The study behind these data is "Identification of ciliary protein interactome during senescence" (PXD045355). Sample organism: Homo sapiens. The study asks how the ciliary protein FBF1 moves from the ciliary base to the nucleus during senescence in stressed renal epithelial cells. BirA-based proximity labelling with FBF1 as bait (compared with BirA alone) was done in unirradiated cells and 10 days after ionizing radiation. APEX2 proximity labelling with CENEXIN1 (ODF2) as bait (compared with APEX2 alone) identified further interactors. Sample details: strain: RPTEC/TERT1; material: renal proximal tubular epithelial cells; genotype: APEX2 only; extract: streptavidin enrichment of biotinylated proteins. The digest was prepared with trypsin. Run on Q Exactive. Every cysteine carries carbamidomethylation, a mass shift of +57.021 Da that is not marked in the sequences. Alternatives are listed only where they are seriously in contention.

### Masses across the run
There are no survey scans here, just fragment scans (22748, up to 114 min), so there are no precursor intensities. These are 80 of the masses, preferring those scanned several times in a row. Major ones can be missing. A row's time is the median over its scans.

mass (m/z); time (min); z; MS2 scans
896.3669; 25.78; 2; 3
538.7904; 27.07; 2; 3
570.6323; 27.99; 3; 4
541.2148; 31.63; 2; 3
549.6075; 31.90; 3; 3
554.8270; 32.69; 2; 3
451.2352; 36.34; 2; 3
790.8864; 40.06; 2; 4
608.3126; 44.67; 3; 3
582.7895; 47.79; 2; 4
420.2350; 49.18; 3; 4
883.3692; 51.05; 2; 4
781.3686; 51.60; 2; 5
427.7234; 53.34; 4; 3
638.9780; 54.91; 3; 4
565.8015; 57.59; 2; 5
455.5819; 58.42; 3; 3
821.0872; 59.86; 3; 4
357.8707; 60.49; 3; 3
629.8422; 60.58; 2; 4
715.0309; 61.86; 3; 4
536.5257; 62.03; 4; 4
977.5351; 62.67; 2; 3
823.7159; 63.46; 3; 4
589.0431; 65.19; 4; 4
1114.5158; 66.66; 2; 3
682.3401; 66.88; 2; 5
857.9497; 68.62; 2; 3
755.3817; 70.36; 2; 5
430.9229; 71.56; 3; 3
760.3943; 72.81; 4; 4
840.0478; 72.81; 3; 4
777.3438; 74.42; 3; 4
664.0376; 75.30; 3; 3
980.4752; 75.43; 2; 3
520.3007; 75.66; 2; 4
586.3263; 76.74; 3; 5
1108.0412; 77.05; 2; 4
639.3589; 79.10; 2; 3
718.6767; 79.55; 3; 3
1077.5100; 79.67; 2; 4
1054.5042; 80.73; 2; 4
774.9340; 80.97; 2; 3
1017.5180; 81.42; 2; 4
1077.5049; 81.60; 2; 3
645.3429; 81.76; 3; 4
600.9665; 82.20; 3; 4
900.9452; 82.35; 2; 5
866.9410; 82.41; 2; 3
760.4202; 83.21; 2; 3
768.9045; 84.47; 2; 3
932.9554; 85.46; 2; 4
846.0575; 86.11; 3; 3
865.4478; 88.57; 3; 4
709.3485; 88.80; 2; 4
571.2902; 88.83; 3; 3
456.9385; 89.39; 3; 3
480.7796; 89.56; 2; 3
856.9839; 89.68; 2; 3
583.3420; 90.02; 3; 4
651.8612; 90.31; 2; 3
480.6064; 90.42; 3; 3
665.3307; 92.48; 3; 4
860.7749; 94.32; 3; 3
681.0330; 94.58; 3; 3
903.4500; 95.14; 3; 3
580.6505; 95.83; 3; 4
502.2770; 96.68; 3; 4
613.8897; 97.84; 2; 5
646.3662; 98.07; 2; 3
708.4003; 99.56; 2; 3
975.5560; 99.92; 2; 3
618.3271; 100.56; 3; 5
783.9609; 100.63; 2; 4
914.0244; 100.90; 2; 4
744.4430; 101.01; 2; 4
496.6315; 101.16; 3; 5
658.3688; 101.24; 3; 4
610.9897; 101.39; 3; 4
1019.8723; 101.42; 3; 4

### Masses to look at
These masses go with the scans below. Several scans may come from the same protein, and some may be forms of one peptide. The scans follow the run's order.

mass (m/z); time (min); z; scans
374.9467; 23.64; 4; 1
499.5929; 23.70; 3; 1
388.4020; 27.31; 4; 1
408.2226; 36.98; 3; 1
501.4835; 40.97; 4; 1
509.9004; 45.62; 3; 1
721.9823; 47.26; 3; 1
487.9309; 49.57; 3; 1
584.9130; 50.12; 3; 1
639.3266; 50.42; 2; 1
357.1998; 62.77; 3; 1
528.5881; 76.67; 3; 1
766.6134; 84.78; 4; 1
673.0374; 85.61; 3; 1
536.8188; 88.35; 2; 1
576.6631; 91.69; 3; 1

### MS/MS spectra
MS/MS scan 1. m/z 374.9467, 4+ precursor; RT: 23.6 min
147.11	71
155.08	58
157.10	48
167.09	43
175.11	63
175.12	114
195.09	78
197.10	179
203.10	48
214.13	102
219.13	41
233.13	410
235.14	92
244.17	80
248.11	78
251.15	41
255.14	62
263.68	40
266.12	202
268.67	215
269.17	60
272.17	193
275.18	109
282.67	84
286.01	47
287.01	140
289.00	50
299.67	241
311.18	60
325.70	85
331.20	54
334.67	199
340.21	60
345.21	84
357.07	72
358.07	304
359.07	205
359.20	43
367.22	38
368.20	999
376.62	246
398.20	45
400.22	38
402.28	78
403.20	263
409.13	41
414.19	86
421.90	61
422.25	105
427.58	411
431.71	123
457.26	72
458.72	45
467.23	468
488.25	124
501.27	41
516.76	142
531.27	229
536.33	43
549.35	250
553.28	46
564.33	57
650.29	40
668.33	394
Interpreted peaks: 175.12 = y1+ | 272.17 = y2+ | 531.27 = y4+ | 668.33 = y5+ | 334.67 = y5++ | 403.20 = y6++ | 431.71 = y7++ | 467.23 = y8++ | 516.76 = y9++ | 214.13 = b2+ | 311.18 = b3+ | 368.20 = b4+ | 233.13 = b5++ | 564.33 = b6+ | 282.67 = b6++ | 255.14 = y2-NH3+ | 458.72 = y8-NH3++ | 197.10 = b2-NH3+ | 340.21 = a4+ | 536.33 = a6+ | 155.08 = int PG | 167.09 = int GH-CO | 195.09 = int GH | 266.12 = int HQ
First choice: GRPGPVAGHHQMPR (prob. 0.99)
From: Protein transport protein Sec31A (SEC31A, O94979)

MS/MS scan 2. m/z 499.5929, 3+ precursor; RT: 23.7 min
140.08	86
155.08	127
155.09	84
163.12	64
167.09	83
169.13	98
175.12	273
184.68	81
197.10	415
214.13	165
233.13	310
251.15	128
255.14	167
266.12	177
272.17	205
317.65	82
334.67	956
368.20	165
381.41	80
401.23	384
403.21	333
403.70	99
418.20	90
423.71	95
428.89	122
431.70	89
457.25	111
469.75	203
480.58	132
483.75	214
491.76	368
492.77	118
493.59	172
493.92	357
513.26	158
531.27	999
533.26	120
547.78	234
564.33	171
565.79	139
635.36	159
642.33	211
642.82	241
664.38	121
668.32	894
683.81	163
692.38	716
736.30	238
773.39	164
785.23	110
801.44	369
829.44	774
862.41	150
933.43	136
The same neutral mass as scan 1, in a different charge state and at about the same time. Shared peaks include scan 1's b5++, b6+, y1+, y2+, y4+, y5+, y5++ and y7++.
Interpreted peaks: 175.12 = y1+ | 272.17 = y2+ | 403.21 = y3+ | 531.27 = y4+ | 668.32 = y5+ | 334.67 = y5++ | 862.41 = y7+ | 431.70 = y7++ | 933.43 = y8+ | 642.33 = y12++ | 480.58 = y13+++ | 214.13 = b2+ | 368.20 = b4+ | 233.13 = b5++ | 564.33 = b6+ | 635.36 = b7+ | 692.38 = b8+ | 829.44 = b9+ | 483.75 = b10++ | 547.78 = b11++ | 255.14 = y2-NH3+ | 513.26 = y4-H2O+ | 197.10 = b2-NH3+ | 664.38 = a8+ | 801.44 = a9+ | 493.59 = precursor-H2O+++ | 493.92 = precursor-NH3+++ | 155.08 = int PG | 266.12 = int HQ | 642.82 = y12++ iso1
First choice: GRPGPVAGHHQMPR (prob. 0.99)
From: Protein transport protein Sec31A (SEC31A, O94979)

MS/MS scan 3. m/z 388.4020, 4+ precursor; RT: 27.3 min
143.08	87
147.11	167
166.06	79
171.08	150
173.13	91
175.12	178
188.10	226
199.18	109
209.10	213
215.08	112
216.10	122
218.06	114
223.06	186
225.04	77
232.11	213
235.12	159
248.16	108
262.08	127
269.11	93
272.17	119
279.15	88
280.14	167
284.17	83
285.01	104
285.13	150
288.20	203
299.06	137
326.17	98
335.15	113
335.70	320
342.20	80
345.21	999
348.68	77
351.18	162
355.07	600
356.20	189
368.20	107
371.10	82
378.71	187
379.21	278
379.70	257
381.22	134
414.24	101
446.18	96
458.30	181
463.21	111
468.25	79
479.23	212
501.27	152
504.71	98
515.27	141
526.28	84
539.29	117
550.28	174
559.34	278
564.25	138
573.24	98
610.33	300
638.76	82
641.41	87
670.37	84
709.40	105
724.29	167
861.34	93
Interpreted peaks: 175.12 = y1+ | 335.15 = y2+ | 463.21 = y3+ | 232.11 = y3++ | 564.25 = y4+ | 724.29 = y5+ | 861.34 = y6+ | 504.71 = y7++ | 573.24 = y8++ | 638.76 = y9++ | 446.18 = y3-NH3+
First choice: GGCMHFHCTQCR (prob. 0.90)
From: E3 ubiquitin-protein ligase RNF31 (RNF31, Q96EP0)

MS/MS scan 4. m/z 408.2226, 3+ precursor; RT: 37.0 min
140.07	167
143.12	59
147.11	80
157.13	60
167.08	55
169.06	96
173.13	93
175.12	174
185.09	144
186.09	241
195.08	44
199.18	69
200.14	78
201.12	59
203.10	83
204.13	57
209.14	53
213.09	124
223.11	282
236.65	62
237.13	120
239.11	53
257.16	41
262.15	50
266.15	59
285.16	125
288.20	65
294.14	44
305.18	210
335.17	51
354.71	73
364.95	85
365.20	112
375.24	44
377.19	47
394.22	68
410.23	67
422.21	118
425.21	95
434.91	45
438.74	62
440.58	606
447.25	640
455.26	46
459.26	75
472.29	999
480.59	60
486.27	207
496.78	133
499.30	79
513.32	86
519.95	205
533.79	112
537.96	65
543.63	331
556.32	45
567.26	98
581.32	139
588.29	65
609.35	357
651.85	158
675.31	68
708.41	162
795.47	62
Interpreted peaks: 175.12 = y1+ | 262.15 = y2+ | 472.29 = y4+ | 236.65 = y4++ | 609.35 = y5+ | 305.18 = y5++ | 708.41 = y6+ | 354.71 = y6++ | 447.25 = y8++ | 496.78 = y9++ | 455.26 = y4-NH3+ | 410.23 = y7-NH3++ | 438.74 = y8-NH3++ | 213.09 = b2-H2O+ | 203.10 = a2+ | 285.16 = int VGQ | 422.21 = int GQVH
First choice: ETVGQVHPLSR (prob. 0.99)
From: Rho guanine nucleotide exchange factor 28 (ARHGEF28, Q8N1W1)

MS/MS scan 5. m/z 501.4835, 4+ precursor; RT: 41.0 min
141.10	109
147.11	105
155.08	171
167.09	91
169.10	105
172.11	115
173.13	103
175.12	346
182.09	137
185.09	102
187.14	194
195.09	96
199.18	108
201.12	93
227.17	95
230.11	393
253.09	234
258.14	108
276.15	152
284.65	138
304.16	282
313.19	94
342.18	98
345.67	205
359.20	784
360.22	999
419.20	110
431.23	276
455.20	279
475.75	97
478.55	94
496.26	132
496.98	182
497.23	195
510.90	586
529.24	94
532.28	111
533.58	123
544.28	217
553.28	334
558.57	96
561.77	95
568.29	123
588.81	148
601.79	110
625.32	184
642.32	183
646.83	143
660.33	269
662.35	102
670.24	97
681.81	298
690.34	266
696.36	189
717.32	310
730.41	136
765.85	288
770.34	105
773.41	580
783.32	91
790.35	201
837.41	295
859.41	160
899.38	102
Interpreted peaks: 175.12 = y1+ | 359.20 = y3+ | 496.26 = y4+ | 553.28 = y5+ | 690.34 = y6+ | 345.67 = y6++ | 837.41 = y7+ | 419.20 = y7++ | 475.75 = y8++ | 544.28 = y9++ | 601.79 = y10++ | 681.81 = y11++ | 717.32 = y12++ | 478.55 = y12+++ | 765.85 = y13++ | 510.90 = y13+++ | 313.19 = b3+ | 342.18 = y3-NH3+ | 182.09 = b2-H2O+ | 455.20 = b4-H2O+ | 783.32 = b7-H2O+ | 172.11 = a2+ | 496.98 = precursor-H2O++++ | 497.23 = precursor-NH3++++ | 141.10 = int PA-CO | 167.09 = int HG-CO | 169.10 = int PA | 185.09 = int PS | 195.09 = int HG | 253.09 = int DH
First choice: QALCPACDHLFHGHPSR (prob. 0.99)
From: E3 ubiquitin-protein ligase RNF31 (RNF31, Q96EP0)

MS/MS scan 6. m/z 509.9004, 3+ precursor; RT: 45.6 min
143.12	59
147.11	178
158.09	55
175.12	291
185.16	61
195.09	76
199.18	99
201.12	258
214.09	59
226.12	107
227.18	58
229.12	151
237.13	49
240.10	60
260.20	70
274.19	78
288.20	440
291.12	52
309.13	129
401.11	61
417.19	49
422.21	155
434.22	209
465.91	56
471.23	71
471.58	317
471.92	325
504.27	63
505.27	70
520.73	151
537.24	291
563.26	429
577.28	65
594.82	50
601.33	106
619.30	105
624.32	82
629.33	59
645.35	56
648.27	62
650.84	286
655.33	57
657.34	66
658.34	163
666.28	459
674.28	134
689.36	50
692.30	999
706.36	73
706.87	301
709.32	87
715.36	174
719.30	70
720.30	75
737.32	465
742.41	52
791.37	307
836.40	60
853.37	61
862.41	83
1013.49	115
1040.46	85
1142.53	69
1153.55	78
Interpreted peaks: 175.12 = y1+ | 274.19 = y2+ | 434.22 = y3+ | 563.26 = y4+ | 692.30 = y5+ | 791.37 = y6+ | 862.41 = y7+ | 195.09 = b2+ | 309.13 = b3+ | 422.21 = b4+ | 537.24 = b5+ | 666.28 = b6+ | 737.32 = b7+ | 158.09 = y1-NH3+ | 417.19 = y3-NH3+ | 291.12 = b3-H2O+ | 648.27 = b6-H2O+ | 719.30 = b7-H2O+ | 709.32 = a7+ | 201.12 = int LD-CO | 229.12 = int LD
First choice: HGNLDEAVEECVR (prob. 0.99)
From: E3 ubiquitin-protein ligase RNF31 (RNF31, Q96EP0)

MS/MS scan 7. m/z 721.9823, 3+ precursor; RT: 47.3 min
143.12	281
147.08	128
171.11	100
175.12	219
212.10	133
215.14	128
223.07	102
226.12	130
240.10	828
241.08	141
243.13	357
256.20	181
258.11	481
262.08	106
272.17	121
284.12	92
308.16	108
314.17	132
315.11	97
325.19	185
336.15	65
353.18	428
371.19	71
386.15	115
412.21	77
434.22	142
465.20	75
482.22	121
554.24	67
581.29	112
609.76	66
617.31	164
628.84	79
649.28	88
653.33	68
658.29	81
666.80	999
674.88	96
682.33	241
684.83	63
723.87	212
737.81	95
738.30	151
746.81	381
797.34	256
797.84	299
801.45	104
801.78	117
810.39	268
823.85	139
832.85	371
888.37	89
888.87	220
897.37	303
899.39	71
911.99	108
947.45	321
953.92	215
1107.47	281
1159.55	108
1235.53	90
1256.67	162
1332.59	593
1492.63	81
Interpreted peaks: 175.12 = y1+ | 434.22 = y3+ | 682.33 = y5+ | 810.39 = y6+ | 947.45 = y7+ | 1107.47 = y8+ | 554.24 = y8++ | 1235.53 = y9+ | 1332.59 = y10+ | 666.80 = y10++ | 1492.63 = y11+ | 746.81 = y11++ | 797.34 = y12++ | 832.85 = y13++ | 897.37 = y14++ | 953.92 = y15++ | 258.11 = b2+ | 371.19 = b3+ | 609.76 = y9-NH3++ | 658.29 = y10-NH3++ | 737.81 = y11-H2O++ | 738.30 = y11-NH3++ | 823.85 = y13-H2O++ | 888.37 = y14-H2O++ | 888.87 = y14-NH3++ | 240.10 = b2-H2O+ | 241.08 = b2-NH3+ | 353.18 = b3-H2O+ | 482.22 = b4-H2O+ | 215.14 = int LE-CO | 226.12 = int PQ | 243.13 = int LE | 262.08 = int TC | 314.17 = int LEA | 386.15 = int CPQ | 797.84 = y12++ iso1
First choice: EQLEATCPQCHQTFCVR (prob. 0.99)
From: E3 ubiquitin-protein ligase RNF31 (RNF31, Q96EP0)

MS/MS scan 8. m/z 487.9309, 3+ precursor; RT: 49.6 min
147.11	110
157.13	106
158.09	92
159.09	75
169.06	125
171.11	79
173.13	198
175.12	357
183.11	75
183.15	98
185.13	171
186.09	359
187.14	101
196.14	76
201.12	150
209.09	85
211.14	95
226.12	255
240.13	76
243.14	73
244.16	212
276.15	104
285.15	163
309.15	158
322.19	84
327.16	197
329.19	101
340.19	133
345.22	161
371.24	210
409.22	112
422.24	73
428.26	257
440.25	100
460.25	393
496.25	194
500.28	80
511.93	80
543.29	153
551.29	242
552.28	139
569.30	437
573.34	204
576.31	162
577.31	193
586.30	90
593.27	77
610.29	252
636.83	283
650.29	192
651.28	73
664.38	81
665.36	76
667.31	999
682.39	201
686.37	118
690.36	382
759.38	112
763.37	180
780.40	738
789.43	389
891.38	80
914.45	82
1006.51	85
Interpreted peaks: 175.12 = y1+ | 322.19 = y2+ | 409.22 = y3+ | 496.25 = y4+ | 610.29 = y5+ | 667.31 = y6+ | 780.40 = y7+ | 243.14 = b2+ | 569.30 = b5+ | 285.15 = b5++ | 682.39 = b6+ | 158.09 = y1-NH3+ | 593.27 = y5-NH3+ | 650.29 = y6-NH3+ | 763.37 = y7-NH3+ | 226.12 = b2-NH3+ | 551.29 = b5-H2O+ | 276.15 = b5-H2O++ | 664.38 = b6-H2O+ | 665.36 = b6-NH3+ | 171.11 = int LG | 309.15 = int PQT-H2O | 327.16 = int PQT | 440.25 = int PQTI
First choice: NKPQTILGNSSFR (prob. 0.99)
From: Rho guanine nucleotide exchange factor 28 (ARHGEF28, Q8N1W1)

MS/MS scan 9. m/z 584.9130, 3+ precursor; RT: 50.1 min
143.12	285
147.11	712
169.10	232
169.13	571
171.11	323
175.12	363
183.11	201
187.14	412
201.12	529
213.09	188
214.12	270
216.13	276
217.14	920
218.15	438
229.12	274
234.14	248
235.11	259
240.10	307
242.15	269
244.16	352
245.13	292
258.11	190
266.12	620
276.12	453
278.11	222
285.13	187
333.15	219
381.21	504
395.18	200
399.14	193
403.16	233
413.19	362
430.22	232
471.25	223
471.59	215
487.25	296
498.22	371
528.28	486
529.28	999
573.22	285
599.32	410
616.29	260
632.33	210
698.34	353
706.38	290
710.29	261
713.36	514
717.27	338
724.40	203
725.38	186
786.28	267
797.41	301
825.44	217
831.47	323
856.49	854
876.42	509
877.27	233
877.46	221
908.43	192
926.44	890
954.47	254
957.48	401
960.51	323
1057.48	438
Interpreted peaks: 147.11 = y1+ | 218.15 = y2+ | 381.21 = y3+ | 528.28 = y4+ | 599.32 = y5+ | 713.36 = y6+ | 876.42 = y7+ | 266.12 = b2+ | 413.19 = b3+ | 573.22 = b4+ | 717.27 = b6+ | 201.12 = y2-NH3+ | 395.18 = b3-H2O+ | 278.11 = b4-H2O++ | 333.15 = int NAF
First choice: HQFCSGCYNAFYAK (prob. 0.99)
From: E3 ubiquitin-protein ligase RNF31 (RNF31, Q96EP0)

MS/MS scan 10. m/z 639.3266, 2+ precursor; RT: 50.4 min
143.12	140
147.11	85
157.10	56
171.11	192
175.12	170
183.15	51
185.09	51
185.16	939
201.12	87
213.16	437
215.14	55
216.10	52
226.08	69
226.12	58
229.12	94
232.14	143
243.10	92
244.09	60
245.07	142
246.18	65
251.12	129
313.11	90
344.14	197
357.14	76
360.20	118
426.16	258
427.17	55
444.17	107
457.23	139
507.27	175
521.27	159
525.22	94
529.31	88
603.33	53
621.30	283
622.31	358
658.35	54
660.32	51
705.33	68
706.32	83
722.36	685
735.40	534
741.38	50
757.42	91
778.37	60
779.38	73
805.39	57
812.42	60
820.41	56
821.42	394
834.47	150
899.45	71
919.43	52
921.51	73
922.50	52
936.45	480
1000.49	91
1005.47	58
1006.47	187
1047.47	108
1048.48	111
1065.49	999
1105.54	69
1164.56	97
Interpreted peaks: 175.12 = y1+ | 232.14 = y2+ | 360.20 = y3+ | 507.27 = y4+ | 621.30 = y5+ | 722.36 = y6+ | 821.42 = y7+ | 936.45 = y8+ | 1065.49 = y9+ | 1164.56 = y10+ | 213.16 = b2+ | 457.23 = b4+ | 705.33 = y6-NH3+ | 919.43 = y8-NH3+ | 1047.47 = y9-H2O+ | 185.16 = a2+ | 201.12 = int VT | 216.10 = int TN | 229.12 = int VE | 245.07 = int ED | 344.14 = int VED | 1048.48 = y9-H2O+ iso1
First choice: LVEDVTNFQGR (prob. 0.99)
From: Rho guanine nucleotide exchange factor 28 (ARHGEF28, Q8N1W1)

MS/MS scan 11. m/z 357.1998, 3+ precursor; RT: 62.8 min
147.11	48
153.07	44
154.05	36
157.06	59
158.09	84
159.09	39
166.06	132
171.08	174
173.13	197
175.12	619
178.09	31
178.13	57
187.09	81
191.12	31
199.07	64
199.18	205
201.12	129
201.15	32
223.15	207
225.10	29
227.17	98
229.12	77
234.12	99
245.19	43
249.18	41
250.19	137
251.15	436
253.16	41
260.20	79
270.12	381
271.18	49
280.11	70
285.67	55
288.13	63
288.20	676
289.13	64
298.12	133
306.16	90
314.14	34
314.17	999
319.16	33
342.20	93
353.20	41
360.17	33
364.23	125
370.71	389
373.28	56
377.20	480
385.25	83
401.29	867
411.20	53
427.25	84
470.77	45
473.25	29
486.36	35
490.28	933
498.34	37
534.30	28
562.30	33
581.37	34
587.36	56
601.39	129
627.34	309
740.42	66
Interpreted peaks: 175.12 = y1+ | 306.16 = y2+ | 377.20 = y3+ | 490.28 = y4+ | 627.34 = y5+ | 314.17 = y5++ | 740.42 = y6+ | 370.71 = y6++ | 427.25 = y7++ | 470.77 = y8++ | 158.09 = y1-NH3+ | 289.13 = y2-NH3+ | 360.17 = y3-NH3+ | 473.25 = y4-NH3+ | 199.07 = b2-H2O+ | 562.30 = b5-H2O+ | 173.13 = int SL-CO | 199.18 = int LL-CO | 201.12 = int SL | 223.15 = int LH-CO | 227.17 = int LL | 251.15 = int LH | 364.23 = int LLH
First choice: ESLLHLAMR (prob. 0.99)
From: Rho guanine nucleotide exchange factor 28 (ARHGEF28, Q8N1W1)

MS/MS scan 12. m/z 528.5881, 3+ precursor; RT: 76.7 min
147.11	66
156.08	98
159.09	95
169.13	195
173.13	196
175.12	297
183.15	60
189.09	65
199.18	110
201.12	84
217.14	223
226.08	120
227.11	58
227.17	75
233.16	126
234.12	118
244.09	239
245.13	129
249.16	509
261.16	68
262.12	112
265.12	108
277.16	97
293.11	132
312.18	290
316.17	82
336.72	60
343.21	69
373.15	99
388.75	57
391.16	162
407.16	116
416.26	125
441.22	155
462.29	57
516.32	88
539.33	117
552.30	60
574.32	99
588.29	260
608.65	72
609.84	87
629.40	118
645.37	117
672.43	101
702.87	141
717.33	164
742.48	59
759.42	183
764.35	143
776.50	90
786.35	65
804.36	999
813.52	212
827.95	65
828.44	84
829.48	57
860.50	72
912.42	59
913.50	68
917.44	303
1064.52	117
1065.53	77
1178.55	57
Interpreted peaks: 175.12 = y1+ | 312.18 = y2+ | 441.22 = y3+ | 588.29 = y4+ | 717.33 = y5+ | 804.36 = y6+ | 917.44 = y7+ | 1064.52 = y8+ | 1178.55 = y9+ | 277.16 = b2+ | 786.35 = y6-H2O+ | 249.16 = a2+ | 373.15 = int ENF-H2O | 391.16 = int ENF | 407.16 = int YEN
First choice: LYENFISEFEHR (prob. 0.99)
From: 26S proteasome non-ATPase regulatory subunit 13 (PSMD13, Q9UNM6)

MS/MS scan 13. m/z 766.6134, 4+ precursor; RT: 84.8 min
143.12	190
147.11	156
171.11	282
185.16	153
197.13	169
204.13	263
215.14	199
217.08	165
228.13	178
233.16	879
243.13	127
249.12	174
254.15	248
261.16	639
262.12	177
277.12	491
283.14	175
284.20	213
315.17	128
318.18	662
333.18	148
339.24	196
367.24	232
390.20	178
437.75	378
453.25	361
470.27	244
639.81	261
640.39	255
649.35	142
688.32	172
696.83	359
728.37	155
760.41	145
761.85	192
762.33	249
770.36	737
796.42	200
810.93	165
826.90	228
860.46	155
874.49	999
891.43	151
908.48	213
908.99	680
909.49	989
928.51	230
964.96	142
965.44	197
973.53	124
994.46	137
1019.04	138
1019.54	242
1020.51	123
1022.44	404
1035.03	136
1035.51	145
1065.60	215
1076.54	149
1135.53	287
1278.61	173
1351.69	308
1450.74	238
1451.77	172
Interpreted peaks: 147.11 = y1+ | 470.27 = y4+ | 874.49 = y8+ | 437.75 = y8++ | 1076.54 = y10+ | 1278.61 = y12+ | 639.81 = y12++ | 696.83 = y13++ | 770.36 = y14++ | 826.90 = y15++ | 891.43 = y16++ | 964.96 = y17++ | 171.11 = b2+ | 284.20 = b3+ | 1022.44 = b9+ | 1135.53 = b10+ | 453.25 = y4-NH3+ | 760.41 = y7-NH3+ | 688.32 = y13-NH3++ | 761.85 = y14-NH3++ | 143.12 = a2+ | 390.20 = int LFE
First choice: AVLACCSPYLFEIFNSDSDPHGISHVK (prob. 0.99)
From: Influenza virus NS1A-binding protein (IVNS1ABP, Q9Y6Y0)

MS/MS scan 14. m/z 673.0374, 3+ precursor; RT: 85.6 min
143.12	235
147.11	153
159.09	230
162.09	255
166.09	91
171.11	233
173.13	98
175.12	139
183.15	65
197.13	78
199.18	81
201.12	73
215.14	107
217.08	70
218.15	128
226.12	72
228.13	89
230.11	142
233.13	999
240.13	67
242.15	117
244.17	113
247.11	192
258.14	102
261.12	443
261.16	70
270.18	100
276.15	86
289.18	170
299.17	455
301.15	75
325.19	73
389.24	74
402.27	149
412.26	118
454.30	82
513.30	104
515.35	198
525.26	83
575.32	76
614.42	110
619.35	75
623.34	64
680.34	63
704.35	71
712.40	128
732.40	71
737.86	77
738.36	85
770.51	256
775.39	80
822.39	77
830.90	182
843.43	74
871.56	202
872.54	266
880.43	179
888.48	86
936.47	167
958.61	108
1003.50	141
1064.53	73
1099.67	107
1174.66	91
Interpreted peaks: 147.11 = y1+ | 218.15 = y2+ | 289.18 = y3+ | 402.27 = y4+ | 515.35 = y5+ | 614.42 = y6+ | 770.51 = y8+ | 871.56 = y9+ | 1174.66 = y12+ | 171.11 = b2+ | 299.17 = b3+ | 412.26 = b4+ | 513.30 = b5+ | 712.40 = b7+ | 843.43 = b8+ | 201.12 = y2-NH3+ | 143.12 = a2+ | 240.13 = int TVG-H2O | 258.14 = int TVG | 270.18 = int GVL | 301.15 = int TQA
First choice: AVQLTQAMDTSTVGVLLAAK (prob. 0.99)
From: Protein transport protein Sec31A (SEC31A, O94979)

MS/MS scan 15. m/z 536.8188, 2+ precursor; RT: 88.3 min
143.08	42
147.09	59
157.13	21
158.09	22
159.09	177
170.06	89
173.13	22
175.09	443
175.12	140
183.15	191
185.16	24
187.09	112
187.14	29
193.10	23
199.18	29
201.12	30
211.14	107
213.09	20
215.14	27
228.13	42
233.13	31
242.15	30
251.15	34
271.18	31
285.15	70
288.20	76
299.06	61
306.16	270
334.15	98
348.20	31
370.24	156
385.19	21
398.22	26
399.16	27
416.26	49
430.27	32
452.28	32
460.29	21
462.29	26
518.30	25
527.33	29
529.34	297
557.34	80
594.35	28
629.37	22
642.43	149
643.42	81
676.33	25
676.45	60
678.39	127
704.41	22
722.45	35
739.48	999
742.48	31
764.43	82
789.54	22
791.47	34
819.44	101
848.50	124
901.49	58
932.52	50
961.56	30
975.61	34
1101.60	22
Interpreted peaks: 175.12 = y1+ | 288.20 = y2+ | 416.26 = y3+ | 529.34 = y4+ | 642.43 = y5+ | 739.48 = y6+ | 370.24 = y6++ | 334.15 = b2+ | 158.09 = y1-NH3+ | 271.18 = y2-NH3+ | 722.45 = y6-NH3+ | 306.16 = a2+ | 183.15 = int PI-CO | 211.14 = int PI | 242.15 = int IQ | 452.28 = int PIIQ | 159.09 = imm W
First choice: FWPIIQIR (prob. 0.99)
From: Cullin-7 (CUL7, Q14999) (or a close relative)
Further peaks fit a co-eluting peptide: LHFFMPGFAPLTAR (3+), giving 251.15 = b2+ | 398.22 = b3+ | 460.29 = y4+ | 557.34 = y5+ | 676.33 = b5+

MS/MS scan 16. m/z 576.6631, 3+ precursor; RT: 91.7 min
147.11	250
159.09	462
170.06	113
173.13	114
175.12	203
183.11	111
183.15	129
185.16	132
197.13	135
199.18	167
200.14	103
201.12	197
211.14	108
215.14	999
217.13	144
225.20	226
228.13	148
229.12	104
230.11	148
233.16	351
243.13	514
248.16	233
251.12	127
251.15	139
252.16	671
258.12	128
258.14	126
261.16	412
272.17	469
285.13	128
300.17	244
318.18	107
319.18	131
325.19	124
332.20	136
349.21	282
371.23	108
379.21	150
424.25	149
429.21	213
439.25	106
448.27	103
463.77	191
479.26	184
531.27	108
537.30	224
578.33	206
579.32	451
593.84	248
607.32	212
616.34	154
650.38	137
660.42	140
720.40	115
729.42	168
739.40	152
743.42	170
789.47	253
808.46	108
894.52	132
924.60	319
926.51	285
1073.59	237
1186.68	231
Interpreted peaks: 147.11 = y1+ | 248.16 = y2+ | 349.21 = y3+ | 448.27 = y4+ | 660.42 = y6+ | 789.47 = y7+ | 463.77 = y8++ | 1073.59 = y9+ | 537.30 = y9++ | 1186.68 = y10+ | 593.84 = y10++ | 650.38 = y11++ | 743.42 = y12++ | 243.13 = b2+ | 429.21 = b3+ | 272.17 = y5-H2O++ | 215.14 = a2+ | 173.13 = int VT-CO | 183.11 = int VT-H2O | 201.12 = int VT | 229.12 = int EV | 233.16 = int IF-CO | 261.16 = int IF | 285.13 = int FH | 300.17 = int WI | 479.26 = int HEVL | 159.09 = imm W
First choice: LEWIIFHEVLVTTK (prob. 0.99)
From: Probable ATP-dependent RNA helicase DHX40 (DHX40, Q8IX18)

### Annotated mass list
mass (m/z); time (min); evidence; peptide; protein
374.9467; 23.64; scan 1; GRPGPVAGHHQMPR; SEC31A
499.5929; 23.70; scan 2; GRPGPVAGHHQMPR; SEC31A
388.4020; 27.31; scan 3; GGCMHFHCTQCR; RNF31
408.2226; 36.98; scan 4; ETVGQVHPLSR; ARHGEF28
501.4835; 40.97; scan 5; QALCPACDHLFHGHPSR; RNF31
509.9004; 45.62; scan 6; HGNLDEAVEECVR; RNF31
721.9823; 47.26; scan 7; EQLEATCPQCHQTFCVR; RNF31
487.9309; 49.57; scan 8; NKPQTILGNSSFR; ARHGEF28
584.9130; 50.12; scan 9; HQFCSGCYNAFYAK; RNF31
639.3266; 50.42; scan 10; LVEDVTNFQGR; ARHGEF28
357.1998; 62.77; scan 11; ESLLHLAMR; ARHGEF28
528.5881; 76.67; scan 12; LYENFISEFEHR; PSMD13
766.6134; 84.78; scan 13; AVLACCSPYLFEIFNSDSDPHGISHVK; IVNS1ABP
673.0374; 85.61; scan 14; AVQLTQAMDTSTVGVLLAAK; SEC31A
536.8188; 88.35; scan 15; FWPIIQIR; CUL7 (or a close relative)
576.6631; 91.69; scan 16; LEWIIFHEVLVTTK; DHX40

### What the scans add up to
- Scans 1, 2 and 14: 2 peptides of Protein transport protein Sec31A (SEC31A, O94979). These scans cover residues 730-749 and 812-825 of its 1220 residues.
- Scans 3, 5, 6, 7 and 9: 5 peptides of E3 ubiquitin-protein ligase RNF31 (RNF31, Q96EP0). These scans cover residues 234-250, 562-574, 811-827 and 883-908 of its 1072 residues.
- Scans 4, 8, 10 and 11: 4 peptides of Rho guanine nucleotide exchange factor 28 (ARHGEF28, Q8N1W1). These scans cover residues 164-172, 214-224, 710-722 and 747-757 of its 1705 residues.